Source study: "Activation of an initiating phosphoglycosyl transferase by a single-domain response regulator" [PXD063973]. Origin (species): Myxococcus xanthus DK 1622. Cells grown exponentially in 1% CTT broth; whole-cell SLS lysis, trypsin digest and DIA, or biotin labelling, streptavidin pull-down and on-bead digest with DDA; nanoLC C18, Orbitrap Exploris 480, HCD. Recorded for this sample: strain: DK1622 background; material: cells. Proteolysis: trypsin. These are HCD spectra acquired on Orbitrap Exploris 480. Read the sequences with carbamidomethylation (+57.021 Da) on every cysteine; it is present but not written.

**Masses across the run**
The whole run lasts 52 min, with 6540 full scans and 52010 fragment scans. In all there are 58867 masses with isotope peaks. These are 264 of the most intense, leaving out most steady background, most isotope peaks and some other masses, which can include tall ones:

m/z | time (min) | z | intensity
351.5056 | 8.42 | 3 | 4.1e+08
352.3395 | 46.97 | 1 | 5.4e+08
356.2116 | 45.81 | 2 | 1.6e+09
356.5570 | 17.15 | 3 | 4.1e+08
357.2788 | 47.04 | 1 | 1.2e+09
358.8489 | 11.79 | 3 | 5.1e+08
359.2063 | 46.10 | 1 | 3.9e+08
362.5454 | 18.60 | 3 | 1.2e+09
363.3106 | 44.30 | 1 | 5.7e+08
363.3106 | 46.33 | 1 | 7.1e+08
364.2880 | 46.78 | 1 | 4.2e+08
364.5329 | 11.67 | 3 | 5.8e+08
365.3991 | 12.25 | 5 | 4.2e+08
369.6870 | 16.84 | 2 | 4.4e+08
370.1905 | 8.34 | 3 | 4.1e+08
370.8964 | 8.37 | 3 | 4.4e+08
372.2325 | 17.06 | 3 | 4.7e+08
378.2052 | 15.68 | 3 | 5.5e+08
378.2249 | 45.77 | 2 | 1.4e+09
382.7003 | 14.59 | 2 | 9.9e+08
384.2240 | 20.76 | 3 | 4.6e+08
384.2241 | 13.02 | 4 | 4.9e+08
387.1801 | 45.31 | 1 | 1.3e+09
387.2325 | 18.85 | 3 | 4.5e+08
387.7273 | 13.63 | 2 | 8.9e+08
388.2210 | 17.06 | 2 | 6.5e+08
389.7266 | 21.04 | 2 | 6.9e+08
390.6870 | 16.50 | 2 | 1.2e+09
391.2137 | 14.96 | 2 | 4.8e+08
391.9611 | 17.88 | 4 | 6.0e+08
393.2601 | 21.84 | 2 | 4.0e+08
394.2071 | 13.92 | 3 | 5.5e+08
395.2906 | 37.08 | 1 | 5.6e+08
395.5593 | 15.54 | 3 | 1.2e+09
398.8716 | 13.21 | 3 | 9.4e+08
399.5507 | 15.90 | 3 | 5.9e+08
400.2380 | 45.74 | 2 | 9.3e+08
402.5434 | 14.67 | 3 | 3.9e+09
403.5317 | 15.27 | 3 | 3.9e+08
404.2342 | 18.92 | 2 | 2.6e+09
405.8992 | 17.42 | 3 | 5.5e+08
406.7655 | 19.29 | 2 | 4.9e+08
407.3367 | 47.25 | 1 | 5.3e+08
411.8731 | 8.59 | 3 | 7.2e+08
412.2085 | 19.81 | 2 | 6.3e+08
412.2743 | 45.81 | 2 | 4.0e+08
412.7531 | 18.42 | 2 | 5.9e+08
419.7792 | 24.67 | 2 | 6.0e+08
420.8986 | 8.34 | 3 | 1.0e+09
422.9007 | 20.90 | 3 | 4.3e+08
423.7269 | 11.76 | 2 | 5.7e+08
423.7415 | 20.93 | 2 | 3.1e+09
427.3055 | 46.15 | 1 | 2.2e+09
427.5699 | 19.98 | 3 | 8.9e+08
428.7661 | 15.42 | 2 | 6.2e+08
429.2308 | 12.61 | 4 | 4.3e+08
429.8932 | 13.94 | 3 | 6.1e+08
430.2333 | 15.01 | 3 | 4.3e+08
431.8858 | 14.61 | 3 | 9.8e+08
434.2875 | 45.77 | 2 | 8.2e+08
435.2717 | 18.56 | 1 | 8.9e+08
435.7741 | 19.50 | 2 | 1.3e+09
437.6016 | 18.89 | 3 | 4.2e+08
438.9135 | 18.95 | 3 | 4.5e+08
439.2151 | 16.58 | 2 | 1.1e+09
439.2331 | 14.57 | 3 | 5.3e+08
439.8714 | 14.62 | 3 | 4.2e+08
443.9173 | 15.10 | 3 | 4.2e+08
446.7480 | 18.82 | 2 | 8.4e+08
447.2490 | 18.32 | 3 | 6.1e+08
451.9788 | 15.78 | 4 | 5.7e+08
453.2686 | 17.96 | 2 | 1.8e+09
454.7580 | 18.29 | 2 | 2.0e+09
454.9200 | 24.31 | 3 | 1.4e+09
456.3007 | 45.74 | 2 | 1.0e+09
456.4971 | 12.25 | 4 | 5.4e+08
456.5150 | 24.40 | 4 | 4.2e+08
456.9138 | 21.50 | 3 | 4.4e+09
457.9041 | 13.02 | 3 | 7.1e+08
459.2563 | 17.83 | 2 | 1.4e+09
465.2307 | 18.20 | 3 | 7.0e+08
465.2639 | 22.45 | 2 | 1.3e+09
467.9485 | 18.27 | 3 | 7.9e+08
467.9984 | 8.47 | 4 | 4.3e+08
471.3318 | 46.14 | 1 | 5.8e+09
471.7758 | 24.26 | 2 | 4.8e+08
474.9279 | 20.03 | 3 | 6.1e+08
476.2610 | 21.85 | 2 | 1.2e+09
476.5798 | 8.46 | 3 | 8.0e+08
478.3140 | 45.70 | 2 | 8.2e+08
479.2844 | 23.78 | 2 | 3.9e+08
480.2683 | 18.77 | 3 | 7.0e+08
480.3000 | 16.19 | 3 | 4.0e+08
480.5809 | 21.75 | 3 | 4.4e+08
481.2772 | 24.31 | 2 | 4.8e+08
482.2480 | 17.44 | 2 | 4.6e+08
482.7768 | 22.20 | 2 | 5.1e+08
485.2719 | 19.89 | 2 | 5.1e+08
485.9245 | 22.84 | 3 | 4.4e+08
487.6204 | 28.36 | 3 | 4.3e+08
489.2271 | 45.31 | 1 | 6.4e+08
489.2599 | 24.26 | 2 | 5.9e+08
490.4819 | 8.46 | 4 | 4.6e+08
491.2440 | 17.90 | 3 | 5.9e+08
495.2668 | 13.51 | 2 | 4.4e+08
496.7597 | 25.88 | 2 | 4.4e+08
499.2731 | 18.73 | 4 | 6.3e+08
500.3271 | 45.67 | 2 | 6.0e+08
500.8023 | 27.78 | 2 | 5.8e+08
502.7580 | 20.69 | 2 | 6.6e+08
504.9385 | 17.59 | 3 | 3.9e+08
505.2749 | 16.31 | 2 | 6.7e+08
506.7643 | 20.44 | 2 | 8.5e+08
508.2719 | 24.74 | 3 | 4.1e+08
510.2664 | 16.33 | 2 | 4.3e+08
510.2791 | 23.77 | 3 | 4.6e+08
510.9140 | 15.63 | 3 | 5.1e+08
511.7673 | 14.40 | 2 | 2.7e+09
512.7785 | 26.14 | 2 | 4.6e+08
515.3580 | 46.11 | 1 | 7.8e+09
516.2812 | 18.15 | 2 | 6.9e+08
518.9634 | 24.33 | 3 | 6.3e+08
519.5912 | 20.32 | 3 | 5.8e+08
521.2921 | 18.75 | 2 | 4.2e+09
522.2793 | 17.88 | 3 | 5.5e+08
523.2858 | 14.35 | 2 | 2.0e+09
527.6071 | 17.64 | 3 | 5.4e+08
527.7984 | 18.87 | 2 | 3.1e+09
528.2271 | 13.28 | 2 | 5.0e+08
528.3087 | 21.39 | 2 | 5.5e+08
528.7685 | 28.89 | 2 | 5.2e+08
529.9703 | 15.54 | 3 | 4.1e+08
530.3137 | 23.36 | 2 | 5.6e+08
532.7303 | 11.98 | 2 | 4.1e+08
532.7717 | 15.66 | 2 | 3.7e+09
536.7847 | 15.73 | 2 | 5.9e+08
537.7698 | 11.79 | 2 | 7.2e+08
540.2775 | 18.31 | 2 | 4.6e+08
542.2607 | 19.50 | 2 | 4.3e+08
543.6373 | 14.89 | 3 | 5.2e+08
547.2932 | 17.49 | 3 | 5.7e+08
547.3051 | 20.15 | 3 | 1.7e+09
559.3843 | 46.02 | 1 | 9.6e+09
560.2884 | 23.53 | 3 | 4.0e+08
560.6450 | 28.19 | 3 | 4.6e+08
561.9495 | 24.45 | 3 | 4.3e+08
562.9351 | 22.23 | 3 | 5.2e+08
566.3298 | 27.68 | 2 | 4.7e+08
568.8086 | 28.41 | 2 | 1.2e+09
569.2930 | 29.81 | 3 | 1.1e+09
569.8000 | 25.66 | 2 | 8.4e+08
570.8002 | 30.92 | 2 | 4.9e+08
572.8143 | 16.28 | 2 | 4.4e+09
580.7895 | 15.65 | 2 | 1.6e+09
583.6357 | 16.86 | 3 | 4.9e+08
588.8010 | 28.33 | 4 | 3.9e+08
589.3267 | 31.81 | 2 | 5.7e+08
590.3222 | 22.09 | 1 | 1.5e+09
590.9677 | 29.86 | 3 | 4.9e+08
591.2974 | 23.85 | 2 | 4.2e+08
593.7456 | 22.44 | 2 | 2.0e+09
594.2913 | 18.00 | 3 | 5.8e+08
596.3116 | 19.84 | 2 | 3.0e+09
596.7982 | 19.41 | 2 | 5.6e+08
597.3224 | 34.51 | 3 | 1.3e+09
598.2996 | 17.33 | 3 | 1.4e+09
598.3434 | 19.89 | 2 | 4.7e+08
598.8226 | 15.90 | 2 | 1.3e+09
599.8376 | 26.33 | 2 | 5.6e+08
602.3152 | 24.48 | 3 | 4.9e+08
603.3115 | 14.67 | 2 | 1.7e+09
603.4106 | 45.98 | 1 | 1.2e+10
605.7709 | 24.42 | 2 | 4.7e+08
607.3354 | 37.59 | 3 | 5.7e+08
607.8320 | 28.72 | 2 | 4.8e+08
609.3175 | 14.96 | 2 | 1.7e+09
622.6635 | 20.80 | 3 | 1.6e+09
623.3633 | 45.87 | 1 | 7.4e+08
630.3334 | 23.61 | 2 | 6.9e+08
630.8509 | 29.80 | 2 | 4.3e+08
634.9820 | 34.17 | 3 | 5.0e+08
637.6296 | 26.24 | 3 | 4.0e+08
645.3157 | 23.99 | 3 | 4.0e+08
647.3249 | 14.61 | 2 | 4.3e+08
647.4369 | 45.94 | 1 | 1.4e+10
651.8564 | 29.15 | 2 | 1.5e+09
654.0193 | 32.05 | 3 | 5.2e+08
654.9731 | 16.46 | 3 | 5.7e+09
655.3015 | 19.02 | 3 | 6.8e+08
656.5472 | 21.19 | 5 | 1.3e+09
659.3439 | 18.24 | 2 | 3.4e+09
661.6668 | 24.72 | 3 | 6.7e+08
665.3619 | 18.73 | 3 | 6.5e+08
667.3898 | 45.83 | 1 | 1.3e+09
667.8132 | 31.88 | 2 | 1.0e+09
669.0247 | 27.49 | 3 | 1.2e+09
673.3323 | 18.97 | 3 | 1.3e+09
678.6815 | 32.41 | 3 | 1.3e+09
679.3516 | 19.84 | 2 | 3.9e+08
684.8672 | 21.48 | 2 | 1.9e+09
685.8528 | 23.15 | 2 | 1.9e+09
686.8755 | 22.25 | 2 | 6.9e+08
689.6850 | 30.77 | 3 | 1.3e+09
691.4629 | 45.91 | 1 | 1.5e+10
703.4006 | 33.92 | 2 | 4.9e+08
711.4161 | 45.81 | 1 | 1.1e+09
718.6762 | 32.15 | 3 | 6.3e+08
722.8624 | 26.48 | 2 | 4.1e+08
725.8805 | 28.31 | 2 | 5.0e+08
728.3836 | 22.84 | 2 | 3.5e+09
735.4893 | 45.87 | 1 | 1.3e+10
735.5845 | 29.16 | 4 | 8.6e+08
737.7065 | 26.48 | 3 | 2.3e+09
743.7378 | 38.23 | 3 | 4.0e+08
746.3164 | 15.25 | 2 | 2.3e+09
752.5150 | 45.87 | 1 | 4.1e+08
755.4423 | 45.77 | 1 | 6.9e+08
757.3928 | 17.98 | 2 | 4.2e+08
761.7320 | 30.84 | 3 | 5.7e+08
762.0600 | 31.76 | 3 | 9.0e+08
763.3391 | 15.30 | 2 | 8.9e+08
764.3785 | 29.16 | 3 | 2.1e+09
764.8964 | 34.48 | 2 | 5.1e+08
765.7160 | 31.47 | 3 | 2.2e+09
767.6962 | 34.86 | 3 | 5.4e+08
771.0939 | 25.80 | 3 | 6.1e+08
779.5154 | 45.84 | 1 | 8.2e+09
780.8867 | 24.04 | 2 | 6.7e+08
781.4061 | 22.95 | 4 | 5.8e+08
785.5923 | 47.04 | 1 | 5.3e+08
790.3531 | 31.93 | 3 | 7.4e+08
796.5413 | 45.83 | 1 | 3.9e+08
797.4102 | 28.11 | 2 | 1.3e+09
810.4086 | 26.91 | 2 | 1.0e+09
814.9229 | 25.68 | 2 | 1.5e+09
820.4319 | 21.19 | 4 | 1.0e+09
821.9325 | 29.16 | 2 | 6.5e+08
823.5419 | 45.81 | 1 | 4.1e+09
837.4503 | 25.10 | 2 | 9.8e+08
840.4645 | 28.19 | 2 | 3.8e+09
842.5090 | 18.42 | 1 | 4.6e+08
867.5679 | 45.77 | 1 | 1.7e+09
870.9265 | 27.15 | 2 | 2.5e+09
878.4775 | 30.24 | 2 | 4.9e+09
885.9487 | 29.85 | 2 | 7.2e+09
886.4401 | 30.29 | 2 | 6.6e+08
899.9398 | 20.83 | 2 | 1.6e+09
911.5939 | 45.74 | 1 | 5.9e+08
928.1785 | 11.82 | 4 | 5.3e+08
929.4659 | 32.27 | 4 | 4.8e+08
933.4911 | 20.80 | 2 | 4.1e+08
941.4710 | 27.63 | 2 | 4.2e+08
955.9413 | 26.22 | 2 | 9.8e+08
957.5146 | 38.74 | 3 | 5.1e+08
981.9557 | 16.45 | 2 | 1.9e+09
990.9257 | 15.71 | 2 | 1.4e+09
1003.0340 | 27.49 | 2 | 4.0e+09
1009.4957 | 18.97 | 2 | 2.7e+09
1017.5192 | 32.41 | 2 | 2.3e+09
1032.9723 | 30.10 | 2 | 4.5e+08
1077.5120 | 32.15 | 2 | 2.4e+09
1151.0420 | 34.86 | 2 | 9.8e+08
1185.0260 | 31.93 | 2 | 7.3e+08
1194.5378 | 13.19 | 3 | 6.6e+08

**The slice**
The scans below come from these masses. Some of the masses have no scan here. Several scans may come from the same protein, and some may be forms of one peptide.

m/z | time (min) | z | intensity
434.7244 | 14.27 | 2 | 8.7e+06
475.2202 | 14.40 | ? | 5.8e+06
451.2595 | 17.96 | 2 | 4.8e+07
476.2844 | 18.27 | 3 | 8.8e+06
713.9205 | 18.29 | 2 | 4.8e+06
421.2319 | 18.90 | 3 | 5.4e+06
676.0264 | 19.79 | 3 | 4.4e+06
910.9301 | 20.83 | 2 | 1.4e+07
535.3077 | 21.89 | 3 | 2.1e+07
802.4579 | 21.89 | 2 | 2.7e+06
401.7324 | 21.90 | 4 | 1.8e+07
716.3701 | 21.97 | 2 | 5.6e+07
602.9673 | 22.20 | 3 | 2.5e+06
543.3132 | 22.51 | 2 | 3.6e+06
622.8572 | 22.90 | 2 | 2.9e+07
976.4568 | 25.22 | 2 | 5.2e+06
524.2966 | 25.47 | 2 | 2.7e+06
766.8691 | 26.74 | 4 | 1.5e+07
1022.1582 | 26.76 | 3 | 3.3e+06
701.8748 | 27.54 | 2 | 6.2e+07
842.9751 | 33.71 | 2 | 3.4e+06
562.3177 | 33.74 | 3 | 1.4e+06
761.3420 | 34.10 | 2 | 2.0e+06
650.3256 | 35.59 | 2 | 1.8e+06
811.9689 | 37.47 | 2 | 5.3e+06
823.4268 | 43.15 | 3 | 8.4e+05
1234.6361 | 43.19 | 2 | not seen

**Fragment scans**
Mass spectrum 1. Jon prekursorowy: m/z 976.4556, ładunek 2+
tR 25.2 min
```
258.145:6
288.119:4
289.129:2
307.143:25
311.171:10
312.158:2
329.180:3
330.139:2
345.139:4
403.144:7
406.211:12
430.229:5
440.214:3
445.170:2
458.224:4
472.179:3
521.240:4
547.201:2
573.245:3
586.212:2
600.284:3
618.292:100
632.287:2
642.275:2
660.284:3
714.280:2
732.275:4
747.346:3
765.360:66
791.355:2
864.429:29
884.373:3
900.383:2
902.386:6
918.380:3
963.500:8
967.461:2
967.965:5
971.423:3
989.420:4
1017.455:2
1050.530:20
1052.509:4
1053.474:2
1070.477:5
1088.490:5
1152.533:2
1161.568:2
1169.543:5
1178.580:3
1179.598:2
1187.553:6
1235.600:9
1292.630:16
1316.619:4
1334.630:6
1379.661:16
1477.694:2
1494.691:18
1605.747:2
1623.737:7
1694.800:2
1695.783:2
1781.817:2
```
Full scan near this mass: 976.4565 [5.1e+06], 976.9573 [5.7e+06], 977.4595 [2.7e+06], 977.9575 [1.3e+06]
Candidate peptides: {"GISAEDSGGQSVVFPDVCK": "99%"}
Source protein: Uncharacterized protein (MXAN_2100, Q1DAJ5)
Ion assignments: 307.143 = y2 +CK, 406.211 = y3 +V, 521.240 = y4 +D, 618.292 = y5 +P, 765.360 = y6 +F, 864.429 = y7 +V, 963.500 = y8 +V, 1050.530 = y9 +S, 1178.580 = y10 +Q, 1235.600 = y11 +G, 1292.630 = y12 +G, 1379.661 = y13 +S, 1494.691 = y14 +D, 1623.737 = y15 +E, 1781.817 = y17 +SA, 258.145 = b3 +GIS, 329.180 = b4 +A, 458.224 = b5 +E, 573.245 = b6 +D, 660.284 = b7 +S, 902.386 = b10 +GGQ, 989.420 = b11 +S, 1088.490 = b12 +V, 1187.553 = b13 +V, 1334.630 = b14 +F, 600.284 = y5-18, 747.346 = y6-18, 1161.568 = y10-17, 311.171 = b4-18, 440.214 = b5-18, 642.275 = b7-18, 884.373 = b10-18, 1070.477 = b12-18, 1169.543 = b13-18, 1316.619 = b14-18, 430.229 = a5, 632.287 = a7, 967.461 = precursor-18^2+, 288.119 = int(SAE), 312.158 = int(PDV), 330.139 = int(SGGQ), 403.144 = int(SAED), 967.965 = precursor-18^2+ 13C

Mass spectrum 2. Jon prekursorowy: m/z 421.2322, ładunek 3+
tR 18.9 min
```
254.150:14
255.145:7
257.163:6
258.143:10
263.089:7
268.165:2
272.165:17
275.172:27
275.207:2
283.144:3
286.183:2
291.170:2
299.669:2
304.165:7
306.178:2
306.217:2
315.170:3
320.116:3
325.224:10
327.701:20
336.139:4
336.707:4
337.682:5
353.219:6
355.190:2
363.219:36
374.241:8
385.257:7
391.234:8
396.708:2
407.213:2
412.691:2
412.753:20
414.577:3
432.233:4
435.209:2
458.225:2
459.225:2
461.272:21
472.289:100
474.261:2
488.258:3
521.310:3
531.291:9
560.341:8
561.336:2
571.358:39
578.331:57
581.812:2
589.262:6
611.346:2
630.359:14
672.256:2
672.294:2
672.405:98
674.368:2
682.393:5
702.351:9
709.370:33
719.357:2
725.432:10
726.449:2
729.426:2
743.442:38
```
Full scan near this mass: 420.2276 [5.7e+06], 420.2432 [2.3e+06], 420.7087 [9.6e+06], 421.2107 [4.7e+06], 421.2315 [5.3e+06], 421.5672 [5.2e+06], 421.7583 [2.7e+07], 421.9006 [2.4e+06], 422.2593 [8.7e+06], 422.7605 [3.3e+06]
Candidate peptides: {"VDKDMLVSVAGK": "90%"}
Source protein: Rhs element Vgr family protein (MXAN_4800, Q1D312)
Ion assignments: 275.172 = y3 +AGK, 374.241 = y4 +V, 461.272 = y5 +S, 560.341 = y6 +V, 581.812 = y11^2+, 458.225 = b4, 589.262 = b5 +M, 702.351 = b6 +L, 257.163 = y3-18, 258.143 = y3-17

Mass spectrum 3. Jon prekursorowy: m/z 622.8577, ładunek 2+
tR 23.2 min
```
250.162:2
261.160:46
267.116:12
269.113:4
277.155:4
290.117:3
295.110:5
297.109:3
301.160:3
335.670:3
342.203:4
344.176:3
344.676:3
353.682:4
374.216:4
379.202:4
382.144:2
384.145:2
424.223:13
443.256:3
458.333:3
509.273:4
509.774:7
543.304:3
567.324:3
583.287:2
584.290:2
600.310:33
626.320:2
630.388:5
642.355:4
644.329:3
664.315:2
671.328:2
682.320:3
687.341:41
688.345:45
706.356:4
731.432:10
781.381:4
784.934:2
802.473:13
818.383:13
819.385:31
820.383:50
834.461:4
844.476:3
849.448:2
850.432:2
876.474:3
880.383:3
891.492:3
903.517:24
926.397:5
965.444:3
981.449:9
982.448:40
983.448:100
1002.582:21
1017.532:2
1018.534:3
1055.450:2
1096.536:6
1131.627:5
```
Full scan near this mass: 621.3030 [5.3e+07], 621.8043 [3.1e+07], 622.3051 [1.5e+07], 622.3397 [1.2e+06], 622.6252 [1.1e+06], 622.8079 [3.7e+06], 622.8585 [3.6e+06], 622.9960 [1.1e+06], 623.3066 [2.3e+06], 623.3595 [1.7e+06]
Candidate peptides: {"IEVTATGDVVIK": "90%"}
Source protein: Rhs element Vgr family protein (MXAN_4800, Q1D312)
Ion assignments: 458.333 = y4, 630.388 = y6 +GD, 731.432 = y7 +T, 802.473 = y8 +A, 903.517 = y9 +T, 1002.582 = y10 +V, 1131.627 = y11 +E, 342.203 = b3 +IEV, 443.256 = b4 +T
Likely also present: FLYMSPEQAR, 2+, precursor 621.30. Ions: 261.160 = b2, 374.216 = y3, 424.223 = b3, 600.310 = y5, 687.341 = y6, 818.383 = y7, 981.449 = y8

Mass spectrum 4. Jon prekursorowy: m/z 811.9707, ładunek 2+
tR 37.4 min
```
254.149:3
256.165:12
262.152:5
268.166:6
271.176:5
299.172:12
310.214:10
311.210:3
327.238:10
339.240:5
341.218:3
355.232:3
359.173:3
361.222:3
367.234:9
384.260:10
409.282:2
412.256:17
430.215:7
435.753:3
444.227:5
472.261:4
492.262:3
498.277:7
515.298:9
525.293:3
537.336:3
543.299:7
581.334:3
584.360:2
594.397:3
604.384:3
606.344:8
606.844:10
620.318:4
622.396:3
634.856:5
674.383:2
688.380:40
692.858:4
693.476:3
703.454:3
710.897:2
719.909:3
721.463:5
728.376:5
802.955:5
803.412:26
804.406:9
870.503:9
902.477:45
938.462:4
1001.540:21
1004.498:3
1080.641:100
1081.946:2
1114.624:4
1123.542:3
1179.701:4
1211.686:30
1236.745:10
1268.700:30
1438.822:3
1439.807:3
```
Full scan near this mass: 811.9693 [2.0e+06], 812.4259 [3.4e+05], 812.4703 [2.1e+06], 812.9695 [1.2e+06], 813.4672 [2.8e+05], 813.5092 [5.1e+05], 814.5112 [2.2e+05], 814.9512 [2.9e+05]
Candidate peptides: {"ALGLGPLVVDPVMVSR": "99%"}
Source protein: hydroxymethylpyrimidine kinase (thiD, Q1DA15)
Ion assignments: 262.152 = y2 +SR, 361.222 = y3 +V, 492.262 = y4 +M, 688.380 = y6 +PV, 803.412 = y7 +D, 902.477 = y8 +V, 1001.540 = y9 +V, 1114.624 = y10 +L, 1211.686 = y11 +P, 606.344 = y11^2+, 1268.700 = y12 +G, 634.856 = y12^2+, 1438.822 = y14 +GL, 719.909 = y14^2+, 355.232 = b4, 412.256 = b5 +G, 622.396 = b7 +PL, 721.463 = b8 +V, 710.897 = y14-18^2+, 604.384 = b7-18, 703.454 = b8-18, 327.238 = a4, 384.260 = a5, 594.397 = a7, 802.955 = precursor-18^2+, 268.166 = int(LGP), 310.214 = int(PLV), 341.218 = int(LGLG), 367.234 = int(GPLV), 409.282 = int(PLVV), 606.844 = y11^2+ 13C

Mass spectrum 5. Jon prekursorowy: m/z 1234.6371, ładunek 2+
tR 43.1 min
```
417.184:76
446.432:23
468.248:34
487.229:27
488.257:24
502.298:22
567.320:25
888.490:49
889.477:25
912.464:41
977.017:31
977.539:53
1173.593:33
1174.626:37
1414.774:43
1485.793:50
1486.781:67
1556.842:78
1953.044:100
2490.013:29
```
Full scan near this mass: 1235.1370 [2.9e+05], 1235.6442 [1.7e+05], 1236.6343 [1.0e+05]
Candidate peptides: {"VDVMAPEAVAAQIDAVASDIGAGAVK": "90%"}
Source protein: hydroxymethylpyrimidine kinase (thiD, Q1DA15)
Ion assignments: 502.298 = y6, 888.490 = y10, 1173.593 = y13 +DAV, 1414.774 = y15 +QI, 1485.793 = y16 +A, 1556.842 = y17 +A, 1953.044 = y21, 977.017 = y21^2+, 912.464 = b9, 417.184 = int(DVMA), 468.248 = int(PEAVA)

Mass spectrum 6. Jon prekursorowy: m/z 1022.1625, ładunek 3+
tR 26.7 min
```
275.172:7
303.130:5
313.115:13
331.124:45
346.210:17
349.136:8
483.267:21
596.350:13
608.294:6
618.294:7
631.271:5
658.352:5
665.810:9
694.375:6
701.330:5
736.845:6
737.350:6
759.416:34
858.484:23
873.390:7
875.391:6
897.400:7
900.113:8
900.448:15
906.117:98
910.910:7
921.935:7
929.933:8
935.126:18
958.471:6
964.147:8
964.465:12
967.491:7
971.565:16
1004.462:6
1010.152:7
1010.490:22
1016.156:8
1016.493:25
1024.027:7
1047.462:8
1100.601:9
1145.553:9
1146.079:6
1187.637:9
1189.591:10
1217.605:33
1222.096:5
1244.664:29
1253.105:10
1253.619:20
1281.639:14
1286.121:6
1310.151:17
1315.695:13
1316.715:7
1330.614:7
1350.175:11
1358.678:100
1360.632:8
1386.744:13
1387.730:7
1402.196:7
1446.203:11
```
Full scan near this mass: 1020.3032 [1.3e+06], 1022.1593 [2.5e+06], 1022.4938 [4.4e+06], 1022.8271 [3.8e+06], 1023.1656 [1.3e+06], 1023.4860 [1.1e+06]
Candidate peptides: {"SSSSPGGAGSNELRFEDAAGSELVYLHAQK": "99%"}
Source protein: Rhs element Vgr family protein (MXAN_4800, Q1D312)
Ion assignments: 275.172 = y2 +QK, 346.210 = y3 +A, 483.267 = y4 +H, 596.350 = y5 +L, 759.416 = y6 +Y, 858.484 = y7 +V, 971.565 = y8 +L, 1100.601 = y9 +E, 1187.637 = y10 +S, 1244.664 = y11 +G, 1315.695 = y12 +A, 658.352 = y12^2+, 1386.744 = y13 +A, 967.491 = y17^2+, 1024.027 = y18^2+ +L, 1217.605 = y22^2+, 1253.105 = y23^2+ +A, 1281.639 = y24^2+ +G, 1310.151 = y25^2+ +G, 1358.678 = y26^2+ +P, 1402.196 = y27^2+ +S, 935.126 = y27^3+, 349.136 = b4, 631.271 = b8, 875.391 = b18^2+, 910.910 = b19^2+ +A, 1047.462 = b22^2+ +GSE, 958.471 = y17-18^2+, 1350.175 = y26-17^2+, 331.124 = b4-18, 1016.156 = precursor-18^3+, 1016.493 = precursor-17^3+

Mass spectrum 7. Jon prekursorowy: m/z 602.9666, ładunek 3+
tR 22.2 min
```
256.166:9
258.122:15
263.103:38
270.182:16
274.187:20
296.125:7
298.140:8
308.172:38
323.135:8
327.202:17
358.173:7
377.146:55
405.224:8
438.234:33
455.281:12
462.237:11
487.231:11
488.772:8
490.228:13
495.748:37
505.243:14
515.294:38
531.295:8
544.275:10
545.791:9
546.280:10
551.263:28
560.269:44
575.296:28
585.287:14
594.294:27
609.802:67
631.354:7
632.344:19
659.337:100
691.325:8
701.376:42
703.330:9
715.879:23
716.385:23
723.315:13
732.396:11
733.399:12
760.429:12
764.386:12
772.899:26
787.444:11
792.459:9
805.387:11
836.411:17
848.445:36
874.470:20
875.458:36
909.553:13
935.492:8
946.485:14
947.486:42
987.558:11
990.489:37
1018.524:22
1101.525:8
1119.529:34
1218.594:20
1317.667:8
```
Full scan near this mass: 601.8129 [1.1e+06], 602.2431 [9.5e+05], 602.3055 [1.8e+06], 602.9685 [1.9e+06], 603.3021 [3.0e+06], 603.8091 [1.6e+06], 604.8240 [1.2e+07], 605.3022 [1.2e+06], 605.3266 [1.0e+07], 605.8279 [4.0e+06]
Candidate peptides: {"DFNIVVEN[Deamidated]DKTQEVR": "99%"}
Source protein: Rhs element Vgr family protein (MXAN_4800, Q1D312)
Ion assignments: 274.187 = y2 +VR, 531.295 = y4 +QE, 632.344 = y5 +T, 760.429 = y6 +K, 875.458 = y7 +D, 438.234 = y7^2+, 990.489 = y8 +N[Deamidated], 495.748 = y8^2+, 1119.529 = y9 +E, 560.269 = y9^2+, 1218.594 = y10 +V, 609.802 = y10^2+, 1317.667 = y11 +V, 659.337 = y11^2+, 715.879 = y12^2+ +I, 772.899 = y13^2+ +N, 263.103 = b2 +DF, 377.146 = b3 +N, 490.228 = b4 +I, 487.231 = y8-17^2+, 1101.525 = y9-18, 551.263 = y9-18^2+, 764.386 = y13-17^2+, 462.237 = a4, 327.202 = int(NIV), 716.385 = y12^2+ 13C

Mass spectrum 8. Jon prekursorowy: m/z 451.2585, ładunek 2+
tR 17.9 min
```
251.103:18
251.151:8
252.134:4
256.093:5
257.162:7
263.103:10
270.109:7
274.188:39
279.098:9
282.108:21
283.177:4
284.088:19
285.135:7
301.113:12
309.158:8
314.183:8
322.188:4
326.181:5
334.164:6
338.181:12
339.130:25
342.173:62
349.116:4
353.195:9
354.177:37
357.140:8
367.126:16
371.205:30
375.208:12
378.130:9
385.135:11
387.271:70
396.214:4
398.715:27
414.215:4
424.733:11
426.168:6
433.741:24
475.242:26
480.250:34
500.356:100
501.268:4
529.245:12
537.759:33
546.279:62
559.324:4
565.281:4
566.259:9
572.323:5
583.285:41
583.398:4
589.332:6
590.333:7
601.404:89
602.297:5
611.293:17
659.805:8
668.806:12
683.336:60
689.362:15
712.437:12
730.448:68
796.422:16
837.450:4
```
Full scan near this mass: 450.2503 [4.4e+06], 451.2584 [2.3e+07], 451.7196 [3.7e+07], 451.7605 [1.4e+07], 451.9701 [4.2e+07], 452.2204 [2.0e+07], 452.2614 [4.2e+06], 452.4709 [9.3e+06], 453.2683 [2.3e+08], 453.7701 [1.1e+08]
Candidate peptides: {"GNETLLVR": "99%"}
Source protein: Rhs element Vgr family protein (MXAN_4800, Q1D312)
Ion assignments: 274.188 = y2 +VR, 387.271 = y3 +L, 500.356 = y4 +L, 601.404 = y5 +T, 730.448 = y6 +E, 301.113 = b3 +GNE, 257.162 = y2-17, 583.398 = y5-18, 712.437 = y6-18, 284.088 = b3-17, 385.135 = b4-17
Likely also present: KGQGPDFDYLHAHYR, 4+, precursor 451.72. Ions: 314.183 = b3, 338.181 = y2, 371.205 = b4, 475.242 = y3, 546.279 = y4, 583.285 = b6, 683.336 = y5, 796.422 = y6

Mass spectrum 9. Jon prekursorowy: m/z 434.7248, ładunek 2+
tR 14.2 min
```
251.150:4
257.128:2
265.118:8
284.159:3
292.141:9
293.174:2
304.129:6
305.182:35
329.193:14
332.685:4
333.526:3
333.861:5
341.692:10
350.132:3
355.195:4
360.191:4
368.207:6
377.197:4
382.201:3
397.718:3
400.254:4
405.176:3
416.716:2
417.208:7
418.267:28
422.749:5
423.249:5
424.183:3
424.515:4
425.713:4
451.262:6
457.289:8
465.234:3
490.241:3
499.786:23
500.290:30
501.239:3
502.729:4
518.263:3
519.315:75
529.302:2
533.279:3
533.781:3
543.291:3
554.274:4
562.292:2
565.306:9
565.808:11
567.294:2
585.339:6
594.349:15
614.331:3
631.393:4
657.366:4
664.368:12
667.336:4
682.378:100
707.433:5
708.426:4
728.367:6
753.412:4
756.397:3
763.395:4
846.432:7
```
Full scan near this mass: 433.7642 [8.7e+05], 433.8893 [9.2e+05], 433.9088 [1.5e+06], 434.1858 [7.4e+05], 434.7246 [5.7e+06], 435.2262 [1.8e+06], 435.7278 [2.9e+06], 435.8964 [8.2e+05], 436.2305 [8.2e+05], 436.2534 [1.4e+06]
Candidate peptides: {"DAYTLSAK": "99%"}
Source protein: Rhs element Vgr family protein (MXAN_4800, Q1D312)
Ion assignments: 305.182 = y3 +SAK, 418.267 = y4 +L, 519.315 = y5 +T, 682.378 = y6 +Y, 341.692 = y6^2+, 753.412 = y7 +A, 350.132 = b3 +DAY, 400.254 = y4-18, 664.368 = y6-18, 332.685 = y6-18^2+, 368.207 = y7-18^2+, 265.118 = int(YT), 465.234 = int(YTLS)

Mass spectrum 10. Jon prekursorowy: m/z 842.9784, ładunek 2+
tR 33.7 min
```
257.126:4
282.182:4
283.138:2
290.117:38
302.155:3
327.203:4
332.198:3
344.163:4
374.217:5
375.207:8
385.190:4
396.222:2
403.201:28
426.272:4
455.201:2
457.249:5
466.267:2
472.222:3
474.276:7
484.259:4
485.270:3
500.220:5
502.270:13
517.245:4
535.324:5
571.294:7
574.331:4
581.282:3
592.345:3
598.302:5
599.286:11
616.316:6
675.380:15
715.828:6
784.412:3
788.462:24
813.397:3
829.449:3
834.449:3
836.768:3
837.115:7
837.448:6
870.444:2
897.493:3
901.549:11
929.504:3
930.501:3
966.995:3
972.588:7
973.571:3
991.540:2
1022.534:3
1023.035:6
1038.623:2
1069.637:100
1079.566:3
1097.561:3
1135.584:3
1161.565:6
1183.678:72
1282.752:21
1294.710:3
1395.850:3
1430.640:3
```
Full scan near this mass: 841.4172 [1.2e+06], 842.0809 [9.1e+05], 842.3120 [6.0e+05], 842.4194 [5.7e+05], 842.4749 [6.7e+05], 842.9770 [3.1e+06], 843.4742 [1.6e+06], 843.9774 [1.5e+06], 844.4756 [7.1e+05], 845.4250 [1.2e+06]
Candidate peptides: {"TGMLVNPAIITTVAQR": "99%"}
Source protein: hydroxymethylpyrimidine kinase (thiD, Q1DA15)
Ion assignments: 374.217 = y3 +AQR, 574.331 = y5 +TV, 675.380 = y6 +T, 788.462 = y7 +I, 901.549 = y8 +I, 972.588 = y9 +A, 1069.637 = y10 +P, 535.324 = y10^2+, 1183.678 = y11 +N, 592.345 = y11^2+, 1282.752 = y12 +V, 1395.850 = y13 +L, 290.117 = b3 +TGM, 403.201 = b4 +L, 502.270 = b5 +V, 616.316 = b6 +N, 784.412 = b8 +PA, 897.493 = b9 +I, 385.190 = b4-18, 484.259 = b5-18, 598.302 = b6-18, 599.286 = b6-17, 1294.710 = b13-17, 375.207 = a4, 474.276 = a5, 282.182 = int(PAI), 302.155 = int(GML), 327.203 = int(LVN)

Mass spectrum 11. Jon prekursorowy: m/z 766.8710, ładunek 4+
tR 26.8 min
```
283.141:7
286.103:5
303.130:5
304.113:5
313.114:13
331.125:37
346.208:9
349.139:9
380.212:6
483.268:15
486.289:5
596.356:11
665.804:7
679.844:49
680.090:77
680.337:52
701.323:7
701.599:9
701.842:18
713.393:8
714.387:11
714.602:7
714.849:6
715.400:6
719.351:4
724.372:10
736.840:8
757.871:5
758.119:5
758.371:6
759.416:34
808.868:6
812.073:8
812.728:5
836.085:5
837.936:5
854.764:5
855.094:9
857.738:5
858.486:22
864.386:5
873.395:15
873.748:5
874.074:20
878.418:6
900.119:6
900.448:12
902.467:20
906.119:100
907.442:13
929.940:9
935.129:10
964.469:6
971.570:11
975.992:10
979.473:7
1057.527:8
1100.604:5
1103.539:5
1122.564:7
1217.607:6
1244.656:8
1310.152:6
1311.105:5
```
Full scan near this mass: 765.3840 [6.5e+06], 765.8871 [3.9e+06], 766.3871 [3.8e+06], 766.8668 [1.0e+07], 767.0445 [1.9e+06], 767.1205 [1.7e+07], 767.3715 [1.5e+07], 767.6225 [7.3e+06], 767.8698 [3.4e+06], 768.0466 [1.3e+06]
The same neutral mass as scan 6, at another charge and at about the same time. Recurring here: that scan's y6, y7, y8, y9, y11, y22^2+, y25^2+ and y27^3+.
Candidate peptides: {"SSSSPGGAGSNELRFEDAAGSELVYLHAQK": "90%"}
Source protein: Rhs element Vgr family protein (MXAN_4800, Q1D312)
Ion assignments: 346.208 = y3 +AQK, 483.268 = y4 +H, 596.356 = y5 +L, 759.416 = y6 +Y, 380.212 = y6^2+, 858.486 = y7 +V, 971.570 = y8 +L, 486.289 = y8^2+, 1100.604 = y9 +E, 1244.656 = y11 +GS, 1217.607 = y22^2+, 812.073 = y22^3+, 854.764 = y24^3+ +GA, 1310.152 = y25^2+ +G, 906.119 = y26^3+ +P, 935.129 = y27^3+ +S, 701.599 = y27^4+, 349.139 = b4, 331.125 = b4-18, 283.141 = int(PGGA), 855.094 = y24^3+ 13C

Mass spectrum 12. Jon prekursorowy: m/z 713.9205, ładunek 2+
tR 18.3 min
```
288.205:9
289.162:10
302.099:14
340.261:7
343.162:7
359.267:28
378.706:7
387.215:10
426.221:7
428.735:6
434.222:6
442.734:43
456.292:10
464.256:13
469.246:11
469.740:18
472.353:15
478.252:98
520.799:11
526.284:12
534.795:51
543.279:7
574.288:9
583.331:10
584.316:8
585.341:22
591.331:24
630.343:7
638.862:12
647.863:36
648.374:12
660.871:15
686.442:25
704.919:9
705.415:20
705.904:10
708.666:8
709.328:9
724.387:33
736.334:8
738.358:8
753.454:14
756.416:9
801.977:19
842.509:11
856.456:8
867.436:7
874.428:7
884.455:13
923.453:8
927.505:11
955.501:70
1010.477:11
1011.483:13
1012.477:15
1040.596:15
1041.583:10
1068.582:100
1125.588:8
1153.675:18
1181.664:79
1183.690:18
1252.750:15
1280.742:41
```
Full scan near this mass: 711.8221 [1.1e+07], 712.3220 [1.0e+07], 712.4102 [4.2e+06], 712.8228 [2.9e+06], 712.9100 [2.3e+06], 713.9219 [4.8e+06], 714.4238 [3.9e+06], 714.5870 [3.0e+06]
Candidate peptides: {"SRVIEGNQALLVK": "99%"}
Source protein: Rhs element Vgr family protein (MXAN_4800, Q1D312)
Ion assignments: 359.267 = y3 +LVK, 472.353 = y4 +L, 842.509 = y8, 1183.690 = y11 +VIE, 456.292 = b4, 585.341 = b5 +E, 378.706 = b7^2+ +GN, 884.455 = b8 +Q, 442.734 = b8^2+, 955.501 = b9 +A, 478.252 = b9^2+, 1068.582 = b10 +L, 534.795 = b10^2+, 1181.664 = b11 +L, 591.331 = b11^2+, 1280.742 = b12 +V, 867.436 = b8-17, 434.222 = b8-17^2+, 469.246 = b9-18^2+, 469.740 = b9-17^2+, 526.284 = b10-17^2+, 927.505 = a9, 1153.675 = a11, 704.919 = precursor-18^2+, 705.415 = precursor-17^2+

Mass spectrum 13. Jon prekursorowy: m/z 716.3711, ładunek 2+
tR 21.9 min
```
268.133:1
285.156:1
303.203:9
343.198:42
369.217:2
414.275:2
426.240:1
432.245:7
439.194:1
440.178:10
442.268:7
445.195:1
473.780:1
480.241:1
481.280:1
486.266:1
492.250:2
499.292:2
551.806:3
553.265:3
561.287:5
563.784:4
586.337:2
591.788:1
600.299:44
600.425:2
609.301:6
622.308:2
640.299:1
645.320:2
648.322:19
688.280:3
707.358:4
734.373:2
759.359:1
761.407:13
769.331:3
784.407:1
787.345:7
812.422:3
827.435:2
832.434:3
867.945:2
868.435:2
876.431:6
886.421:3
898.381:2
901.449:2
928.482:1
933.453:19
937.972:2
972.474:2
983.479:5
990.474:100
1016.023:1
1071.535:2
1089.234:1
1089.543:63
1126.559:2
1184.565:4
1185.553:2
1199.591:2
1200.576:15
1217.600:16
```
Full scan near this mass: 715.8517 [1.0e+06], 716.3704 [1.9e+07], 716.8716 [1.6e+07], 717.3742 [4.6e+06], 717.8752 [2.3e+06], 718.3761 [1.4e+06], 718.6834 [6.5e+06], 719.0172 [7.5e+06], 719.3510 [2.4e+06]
Candidate peptides: {"TLQVGGDLSEEVGK": "99%"}
Source protein: Rhs element Vgr family protein (MXAN_4800, Q1D312)
Ion assignments: 303.203 = y3 +VGK, 432.245 = y4 +E, 561.287 = y5 +E, 648.322 = y6 +S, 761.407 = y7 +L, 876.431 = y8 +D, 933.453 = y9 +G, 990.474 = y10 +G, 1089.543 = y11 +V, 1217.600 = y12 +Q, 609.301 = y12^2+, 343.198 = b3 +TLQ, 442.268 = b4 +V, 499.292 = b5 +G, 1071.535 = y11-18, 1199.591 = y12-18, 1200.576 = y12-17, 600.299 = y12-18^2+, 481.280 = b5-18, 707.358 = precursor-18^2+, 285.156 = int(QVG), 445.195 = int(DLSE)

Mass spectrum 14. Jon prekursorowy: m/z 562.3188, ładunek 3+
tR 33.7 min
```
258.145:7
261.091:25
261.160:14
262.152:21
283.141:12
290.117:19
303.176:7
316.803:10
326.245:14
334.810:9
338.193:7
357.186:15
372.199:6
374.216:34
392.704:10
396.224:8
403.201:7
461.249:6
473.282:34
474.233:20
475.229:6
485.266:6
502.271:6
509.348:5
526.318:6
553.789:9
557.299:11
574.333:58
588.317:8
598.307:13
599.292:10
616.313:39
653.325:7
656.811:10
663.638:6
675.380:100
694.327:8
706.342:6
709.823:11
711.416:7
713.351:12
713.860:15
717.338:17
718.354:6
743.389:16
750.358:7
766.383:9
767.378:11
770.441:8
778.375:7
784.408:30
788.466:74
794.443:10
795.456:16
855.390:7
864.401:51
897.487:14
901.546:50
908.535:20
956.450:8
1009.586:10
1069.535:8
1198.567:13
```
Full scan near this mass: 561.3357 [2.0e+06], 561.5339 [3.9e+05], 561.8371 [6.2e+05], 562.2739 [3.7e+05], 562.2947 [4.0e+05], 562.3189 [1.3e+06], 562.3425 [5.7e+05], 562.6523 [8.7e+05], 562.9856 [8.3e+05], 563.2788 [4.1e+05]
The same neutral mass as scan 10, at another charge and at about the same time. The peaks in common include that scan's b6, b8, b9, y3, y5, y6, y7 and y8.
Candidate peptides: {"TGMLVNPAIITTVAQR": "99%"}
Source protein: hydroxymethylpyrimidine kinase (thiD, Q1DA15)
Ion assignments: 303.176 = y2 +QR, 374.216 = y3 +A, 473.282 = y4 +V, 574.333 = y5 +T, 675.380 = y6 +T, 338.193 = y6^2+, 788.466 = y7 +I, 901.546 = y8 +I, 290.117 = b3 +TGM, 403.201 = b4 +L, 502.271 = b5 +V, 616.313 = b6 +N, 784.408 = b8 +PA, 897.487 = b9 +I, 357.186 = y3-17, 557.299 = y5-17, 526.318 = y10-18^2+, 598.307 = b6-18, 599.292 = b6-17, 766.383 = b8-18, 767.378 = b8-17, 588.317 = a6, 283.141 = int(NPA), 396.224 = int(NPAI)

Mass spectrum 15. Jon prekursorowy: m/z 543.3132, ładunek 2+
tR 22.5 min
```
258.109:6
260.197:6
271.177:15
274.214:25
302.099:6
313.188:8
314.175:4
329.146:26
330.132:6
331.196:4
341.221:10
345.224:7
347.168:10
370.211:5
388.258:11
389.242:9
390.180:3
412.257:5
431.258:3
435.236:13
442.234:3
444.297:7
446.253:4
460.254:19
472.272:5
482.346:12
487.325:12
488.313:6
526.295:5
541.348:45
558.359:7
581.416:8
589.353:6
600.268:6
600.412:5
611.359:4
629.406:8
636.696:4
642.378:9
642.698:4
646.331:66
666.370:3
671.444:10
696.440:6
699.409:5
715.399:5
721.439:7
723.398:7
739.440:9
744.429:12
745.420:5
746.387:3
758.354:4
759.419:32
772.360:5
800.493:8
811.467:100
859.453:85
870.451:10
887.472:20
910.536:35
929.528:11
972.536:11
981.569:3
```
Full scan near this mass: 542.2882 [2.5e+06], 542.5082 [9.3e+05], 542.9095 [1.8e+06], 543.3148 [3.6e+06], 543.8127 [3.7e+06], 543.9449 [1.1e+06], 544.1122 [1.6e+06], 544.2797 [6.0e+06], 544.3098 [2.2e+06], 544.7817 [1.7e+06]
Candidate peptides: {"LIDDAAVGALK": "99%"}
Source protein: hydroxymethylpyrimidine kinase (thiD, Q1DA15)
Ion assignments: 260.197 = y2 +LK, 388.258 = y4 +GA, 487.325 = y5 +V, 558.359 = y6 +A, 629.406 = y7 +A, 744.429 = y8 +D, 859.453 = y9 +D, 972.536 = y10 +I

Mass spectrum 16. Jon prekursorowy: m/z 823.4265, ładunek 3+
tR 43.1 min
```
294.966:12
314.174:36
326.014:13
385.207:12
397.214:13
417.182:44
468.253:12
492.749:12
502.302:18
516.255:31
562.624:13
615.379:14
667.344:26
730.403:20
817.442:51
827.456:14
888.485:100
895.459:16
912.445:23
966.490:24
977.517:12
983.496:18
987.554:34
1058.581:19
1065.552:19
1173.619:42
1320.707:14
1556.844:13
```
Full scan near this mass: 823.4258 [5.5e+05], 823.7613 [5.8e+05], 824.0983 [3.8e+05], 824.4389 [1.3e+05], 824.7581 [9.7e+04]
The same neutral mass as scan 5, at another charge and at about the same time. Recurring here: scan 5's b9, y6, y10, y13 and y17.
Candidate peptides: {"VDVMAPEAVAAQIDAVASDIGAGAVK": "90%"}
Source protein: hydroxymethylpyrimidine kinase (thiD, Q1DA15)
Ion assignments: 502.302 = y6, 615.379 = y7 +I, 730.403 = y8 +D, 817.442 = y9 +S, 888.485 = y10 +A, 987.554 = y11 +V, 1058.581 = y12 +A, 1173.619 = y13 +D, 1556.844 = y17, 314.174 = b3 +VDV, 516.255 = b5 +MA, 912.445 = b9, 983.496 = b10 +A, 417.182 = int(DVMA)

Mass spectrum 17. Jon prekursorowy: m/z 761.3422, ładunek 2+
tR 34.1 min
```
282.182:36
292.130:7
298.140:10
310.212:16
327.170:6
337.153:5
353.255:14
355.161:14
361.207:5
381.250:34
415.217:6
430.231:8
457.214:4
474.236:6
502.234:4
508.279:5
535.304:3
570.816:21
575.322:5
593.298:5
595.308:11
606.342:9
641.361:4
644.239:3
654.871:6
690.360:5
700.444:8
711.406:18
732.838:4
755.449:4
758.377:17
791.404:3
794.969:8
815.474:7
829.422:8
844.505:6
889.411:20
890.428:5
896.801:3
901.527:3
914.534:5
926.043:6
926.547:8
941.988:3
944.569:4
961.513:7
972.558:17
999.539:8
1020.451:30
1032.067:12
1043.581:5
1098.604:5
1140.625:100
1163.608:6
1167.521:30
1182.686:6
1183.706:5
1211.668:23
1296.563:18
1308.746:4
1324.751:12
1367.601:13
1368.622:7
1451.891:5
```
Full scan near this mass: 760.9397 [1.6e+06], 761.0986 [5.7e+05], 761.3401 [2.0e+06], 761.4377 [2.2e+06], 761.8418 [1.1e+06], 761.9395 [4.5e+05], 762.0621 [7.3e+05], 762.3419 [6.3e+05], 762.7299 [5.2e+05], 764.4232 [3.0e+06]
Candidate peptides: {"GPAEFMMYSFDVK": "99%"}
Source protein: Uncharacterized protein (MXAN_2100, Q1DAJ5)
Ion assignments: 361.207 = y3 +DVK, 508.279 = y4 +F, 595.308 = y5 +S, 758.377 = y6 +Y, 889.411 = y7 +M, 1020.451 = y8 +M, 1167.521 = y9 +F, 1296.563 = y10 +E, 1367.601 = y11 +A, 732.838 = y12^2+ +P, 355.161 = b4, 502.234 = b5 +F, 337.153 = b4-18, 474.236 = a5, 298.140 = int(PAE)
Likely also present: VPLAPEVDLEVIAR, 2+, precursor 760.94. Ions: 310.212 = b3, 381.250 = b4, 914.534 = y8, 1140.625 = y10, 1211.668 = y11, 1324.751 = y12

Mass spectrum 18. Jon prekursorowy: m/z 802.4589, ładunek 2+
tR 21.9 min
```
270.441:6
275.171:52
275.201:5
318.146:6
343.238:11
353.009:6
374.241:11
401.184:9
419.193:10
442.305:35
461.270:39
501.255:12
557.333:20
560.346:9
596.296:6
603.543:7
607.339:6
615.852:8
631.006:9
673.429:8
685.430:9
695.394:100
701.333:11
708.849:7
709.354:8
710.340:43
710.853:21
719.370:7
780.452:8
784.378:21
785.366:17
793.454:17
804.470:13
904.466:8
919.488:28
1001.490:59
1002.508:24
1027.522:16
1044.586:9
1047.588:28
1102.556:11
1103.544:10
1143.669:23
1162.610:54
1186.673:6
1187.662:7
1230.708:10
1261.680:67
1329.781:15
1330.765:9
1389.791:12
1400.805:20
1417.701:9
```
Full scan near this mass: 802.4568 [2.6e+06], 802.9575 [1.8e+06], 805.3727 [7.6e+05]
Relative to scan 2, the neutral mass is about 342.23 Da heavier. Recurring here: that scan's y3, y4, y5 and y6. Shifted by that mass: that scan's b6 to 1044.586 (b9 here).
Candidate peptides: {"TLKVDKDMLVSVAGK": "99%"}
Source protein: Rhs element Vgr family protein (MXAN_4800, Q1D312)
Ion assignments: 275.171 = y3 +AGK, 374.241 = y4 +V, 461.270 = y5 +S, 560.346 = y6 +V, 673.429 = y7 +L, 804.470 = y8 +M, 919.488 = y9 +D, 1047.588 = y10 +K, 1162.610 = y11 +D, 1261.680 = y12 +V, 1389.791 = y13 +K, 695.394 = y13^2+, 343.238 = b3 +TLK, 442.305 = b4 +V, 557.333 = b5 +D, 685.430 = b6 +K, 1044.586 = b9 +DML, 1143.669 = b10 +V, 615.852 = b11^2+ +S, 1400.805 = b13 +VA, 607.339 = b11-17^2+, 793.454 = precursor-18^2+

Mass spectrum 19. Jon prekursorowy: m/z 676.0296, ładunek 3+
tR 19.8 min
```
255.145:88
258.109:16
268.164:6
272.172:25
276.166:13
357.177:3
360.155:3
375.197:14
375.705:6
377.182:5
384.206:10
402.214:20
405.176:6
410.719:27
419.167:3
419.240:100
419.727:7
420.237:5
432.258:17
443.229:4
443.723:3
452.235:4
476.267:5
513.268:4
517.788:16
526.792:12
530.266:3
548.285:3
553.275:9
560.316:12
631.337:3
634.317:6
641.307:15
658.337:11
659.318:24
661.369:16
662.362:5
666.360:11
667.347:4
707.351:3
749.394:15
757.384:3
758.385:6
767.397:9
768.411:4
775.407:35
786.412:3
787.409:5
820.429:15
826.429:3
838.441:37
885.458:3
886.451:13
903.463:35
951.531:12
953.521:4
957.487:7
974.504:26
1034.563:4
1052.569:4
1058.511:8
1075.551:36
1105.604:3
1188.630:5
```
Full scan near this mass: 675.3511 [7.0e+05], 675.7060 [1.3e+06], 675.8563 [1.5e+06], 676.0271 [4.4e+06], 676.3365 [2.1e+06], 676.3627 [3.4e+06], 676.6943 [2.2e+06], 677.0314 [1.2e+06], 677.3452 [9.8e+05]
Candidate peptides: {"VHGTSALTAITAQNTQGVTR": "99%"}
Source protein: hydroxymethylpyrimidine kinase (thiD, Q1DA15)
Ion assignments: 276.166 = y2 +TR, 432.258 = y4 +GV, 560.316 = y5 +Q, 661.369 = y6 +T, 775.407 = y7 +N, 903.463 = y8 +Q, 452.235 = y8^2+, 974.504 = y9 +A, 1075.551 = y10 +T, 1188.630 = y11 +I, 553.275 = b6, 666.360 = b7 +L, 767.397 = b8 +T, 384.206 = b8^2+, 838.441 = b9 +A, 419.727 = b9^2+, 951.531 = b10 +I, 476.267 = b10^2+, 1052.569 = b11 +T, 526.792 = b11^2+, 826.429 = b17^2+, 757.384 = y7-18, 758.385 = y7-17, 885.458 = y8-18, 886.451 = y8-17, 443.229 = y8-18^2+, 443.723 = y8-17^2+, 957.487 = y9-17, 1058.511 = y10-17, 749.394 = b8-18, 375.197 = b8-18^2+, 820.429 = b9-18, 410.719 = b9-18^2+, 1034.563 = b11-18, 517.788 = b11-18^2+, 1105.604 = b12-18

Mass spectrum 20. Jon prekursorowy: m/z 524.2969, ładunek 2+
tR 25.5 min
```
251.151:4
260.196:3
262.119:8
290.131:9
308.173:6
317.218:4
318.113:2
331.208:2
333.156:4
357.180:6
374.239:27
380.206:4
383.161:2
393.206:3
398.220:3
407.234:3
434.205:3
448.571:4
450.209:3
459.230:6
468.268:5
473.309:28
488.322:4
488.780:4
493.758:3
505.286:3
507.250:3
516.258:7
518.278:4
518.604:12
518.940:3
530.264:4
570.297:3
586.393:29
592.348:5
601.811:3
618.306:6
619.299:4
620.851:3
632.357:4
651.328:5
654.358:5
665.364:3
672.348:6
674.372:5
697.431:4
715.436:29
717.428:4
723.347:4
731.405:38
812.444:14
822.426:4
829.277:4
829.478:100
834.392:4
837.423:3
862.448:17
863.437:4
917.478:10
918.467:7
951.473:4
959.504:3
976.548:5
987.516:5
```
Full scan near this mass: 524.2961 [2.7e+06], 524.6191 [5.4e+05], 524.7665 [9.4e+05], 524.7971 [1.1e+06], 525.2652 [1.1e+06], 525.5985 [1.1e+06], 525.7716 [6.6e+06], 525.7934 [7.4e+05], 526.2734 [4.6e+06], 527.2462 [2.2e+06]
Candidate peptides: {"AFNELVGGLK": "99%"}
Source protein: Rhs element Vgr family protein (MXAN_4800, Q1D312)
Ion assignments: 260.196 = y2 +LK, 317.218 = y3 +G, 374.239 = y4 +G, 473.309 = y5 +V, 586.393 = y6 +L, 715.436 = y7 +E, 829.478 = y8 +N, 976.548 = y9 +F, 488.780 = y9^2+, 333.156 = b3 +AFN, 697.431 = y7-18, 262.119 = int(FN), 357.180 = int(NEL)

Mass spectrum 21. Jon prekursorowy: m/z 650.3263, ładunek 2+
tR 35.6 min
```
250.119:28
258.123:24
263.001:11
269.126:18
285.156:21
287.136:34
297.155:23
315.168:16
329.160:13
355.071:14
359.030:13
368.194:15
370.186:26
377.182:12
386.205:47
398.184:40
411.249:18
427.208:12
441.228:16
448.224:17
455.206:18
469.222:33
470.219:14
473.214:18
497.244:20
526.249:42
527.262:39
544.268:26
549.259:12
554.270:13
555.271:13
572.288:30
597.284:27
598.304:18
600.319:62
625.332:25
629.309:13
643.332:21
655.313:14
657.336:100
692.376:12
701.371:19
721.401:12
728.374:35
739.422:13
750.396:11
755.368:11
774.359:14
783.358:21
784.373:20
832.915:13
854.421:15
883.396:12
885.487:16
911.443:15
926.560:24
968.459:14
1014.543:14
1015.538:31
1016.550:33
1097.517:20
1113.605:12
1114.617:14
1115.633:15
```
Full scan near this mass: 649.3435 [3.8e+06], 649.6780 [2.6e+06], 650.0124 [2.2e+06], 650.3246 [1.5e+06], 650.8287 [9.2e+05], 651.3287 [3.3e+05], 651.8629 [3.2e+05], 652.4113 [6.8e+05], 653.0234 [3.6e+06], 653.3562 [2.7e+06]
Candidate peptides: {"VSQAWAGPGWGAL": "99%"}
Source protein: Rhs element Vgr family protein (MXAN_4800, Q1D312)
Ion assignments: 600.319 = y6, 657.336 = y7 +G, 728.374 = y8 +A, 315.168 = b3 +VSQ, 386.205 = b4 +A, 572.288 = b5 +W, 643.332 = b6 +A, 854.421 = b9 +GPG, 1097.517 = b11 +WG, 297.155 = b3-18, 368.194 = b4-18, 554.270 = b5-18, 269.126 = int(SQA-18), 287.136 = int(SQA), 329.160 = int(AWA), 398.184 = int(GPGW), 469.222 = int(PGWGA), 473.214 = int(SQAW)

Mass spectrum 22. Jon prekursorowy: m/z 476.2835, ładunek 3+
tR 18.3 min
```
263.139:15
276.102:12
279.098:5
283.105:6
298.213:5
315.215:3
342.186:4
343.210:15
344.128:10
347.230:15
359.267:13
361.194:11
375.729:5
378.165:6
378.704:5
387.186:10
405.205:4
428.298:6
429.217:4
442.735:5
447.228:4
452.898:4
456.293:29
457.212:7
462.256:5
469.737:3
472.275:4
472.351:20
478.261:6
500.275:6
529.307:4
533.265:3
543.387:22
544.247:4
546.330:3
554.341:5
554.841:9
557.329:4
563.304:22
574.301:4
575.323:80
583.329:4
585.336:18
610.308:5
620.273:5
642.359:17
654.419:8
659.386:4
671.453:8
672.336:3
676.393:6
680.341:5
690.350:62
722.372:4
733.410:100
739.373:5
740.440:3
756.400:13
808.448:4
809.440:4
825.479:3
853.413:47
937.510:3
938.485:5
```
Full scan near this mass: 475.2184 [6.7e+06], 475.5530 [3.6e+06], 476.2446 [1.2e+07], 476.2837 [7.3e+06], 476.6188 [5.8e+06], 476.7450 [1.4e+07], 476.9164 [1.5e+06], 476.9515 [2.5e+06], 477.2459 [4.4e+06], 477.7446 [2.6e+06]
Same neutral mass as scan 12, in a different charge state and at about the same time. Shared peaks include that scan's b4, b5, b7^2+, b8^2+, y3 and y4.
Candidate peptides: {"SRVIEGNQALLVK": "99%"}
Source protein: Rhs element Vgr family protein (MXAN_4800, Q1D312)
Ion assignments: 359.267 = y3 +LVK, 472.351 = y4 +L, 543.387 = y5 +A, 671.453 = y6 +Q, 343.210 = b3 +SRV, 456.293 = b4 +I, 585.336 = b5 +E, 642.359 = b6 +G, 756.400 = b7 +N, 378.704 = b7^2+, 442.735 = b8^2+ +Q, 654.419 = y6-17, 825.479 = y8-17, 739.373 = b7-17, 938.485 = b9-17, 469.737 = b9-17^2+, 315.215 = a3, 428.298 = a4, 298.213 = int(ALL)
Likely also present: SMGITDISK, 2+, precursor 476.24. Ions: 276.102 = b3, 347.230 = y3, 462.256 = y4, 563.304 = y5, 676.393 = y6, 733.410 = y7

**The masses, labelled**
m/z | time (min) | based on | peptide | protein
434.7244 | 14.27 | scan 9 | DAYTLSAK | Rhs element Vgr family protein (Q1D312)
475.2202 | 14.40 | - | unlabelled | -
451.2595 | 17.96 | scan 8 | GNETLLVR | Rhs element Vgr family protein (Q1D312)
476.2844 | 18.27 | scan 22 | SRVIEGNQALLVK | Rhs element Vgr family protein (Q1D312)
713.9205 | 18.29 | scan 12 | SRVIEGNQALLVK | Rhs element Vgr family protein (Q1D312)
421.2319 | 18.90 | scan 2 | VDKDMLVSVAGK | Rhs element Vgr family protein (Q1D312)
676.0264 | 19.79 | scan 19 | VHGTSALTAITAQNTQGVTR | thiD
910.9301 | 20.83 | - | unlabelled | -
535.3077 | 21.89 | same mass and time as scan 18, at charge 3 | TLKVDKDMLVSVAGK | Rhs element Vgr family protein (Q1D312)
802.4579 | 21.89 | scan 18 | TLKVDKDMLVSVAGK | Rhs element Vgr family protein (Q1D312)
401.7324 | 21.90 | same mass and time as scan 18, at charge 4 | TLKVDKDMLVSVAGK | Rhs element Vgr family protein (Q1D312)
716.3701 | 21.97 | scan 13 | TLQVGGDLSEEVGK | Rhs element Vgr family protein (Q1D312)
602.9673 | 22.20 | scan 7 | DFNIVVEN[Deamidated]DKTQEVR | Rhs element Vgr family protein (Q1D312)
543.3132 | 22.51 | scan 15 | LIDDAAVGALK | thiD
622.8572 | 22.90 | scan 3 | IEVTATGDVVIK | Rhs element Vgr family protein (Q1D312)
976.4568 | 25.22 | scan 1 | GISAEDSGGQSVVFPDVCK | Uncharacterized protein (Q1DAJ5)
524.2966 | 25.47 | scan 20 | AFNELVGGLK | Rhs element Vgr family protein (Q1D312)
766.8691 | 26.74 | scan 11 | SSSSPGGAGSNELRFEDAAGSELVYLHAQK | Rhs element Vgr family protein (Q1D312)
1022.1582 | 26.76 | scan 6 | SSSSPGGAGSNELRFEDAAGSELVYLHAQK | Rhs element Vgr family protein (Q1D312)
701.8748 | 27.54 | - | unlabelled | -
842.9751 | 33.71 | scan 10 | TGMLVNPAIITTVAQR | thiD
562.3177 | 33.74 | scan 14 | TGMLVNPAIITTVAQR | thiD
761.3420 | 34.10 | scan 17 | GPAEFMMYSFDVK | Uncharacterized protein (Q1DAJ5)
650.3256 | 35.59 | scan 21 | VSQAWAGPGWGAL | Rhs element Vgr family protein (Q1D312)
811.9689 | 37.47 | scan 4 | ALGLGPLVVDPVMVSR | thiD
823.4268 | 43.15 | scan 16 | VDVMAPEAVAAQIDAVASDIGAGAVK | thiD
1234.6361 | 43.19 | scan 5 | VDVMAPEAVAAQIDAVASDIGAGAVK | thiD

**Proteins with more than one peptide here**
- Scans 1 and 17: 2 peptides of Uncharacterized protein (MXAN_2100, Q1DAJ5). These scans cover residues 12-30 and 94-106 of its 128 residues.
- Scans 2, 3, 6, 7, 8, 9, 11, 12, 13, 18, 20, 21 and 22: 11 peptides of Rhs element Vgr family protein (MXAN_4800, Q1D312). These scans cover residues 421-433, 482-534, 538-550, 624-633, 658-671, 674-688, 695-702 and 736-747 of its 754 residues.
- Scans 4, 5, 10, 14, 15, 16 and 19: 5 peptides of hydroxymethylpyrimidine kinase (thiD, Q1DA15). These scans cover residues 39-100, 103-118 and 123-133 of its 272 residues.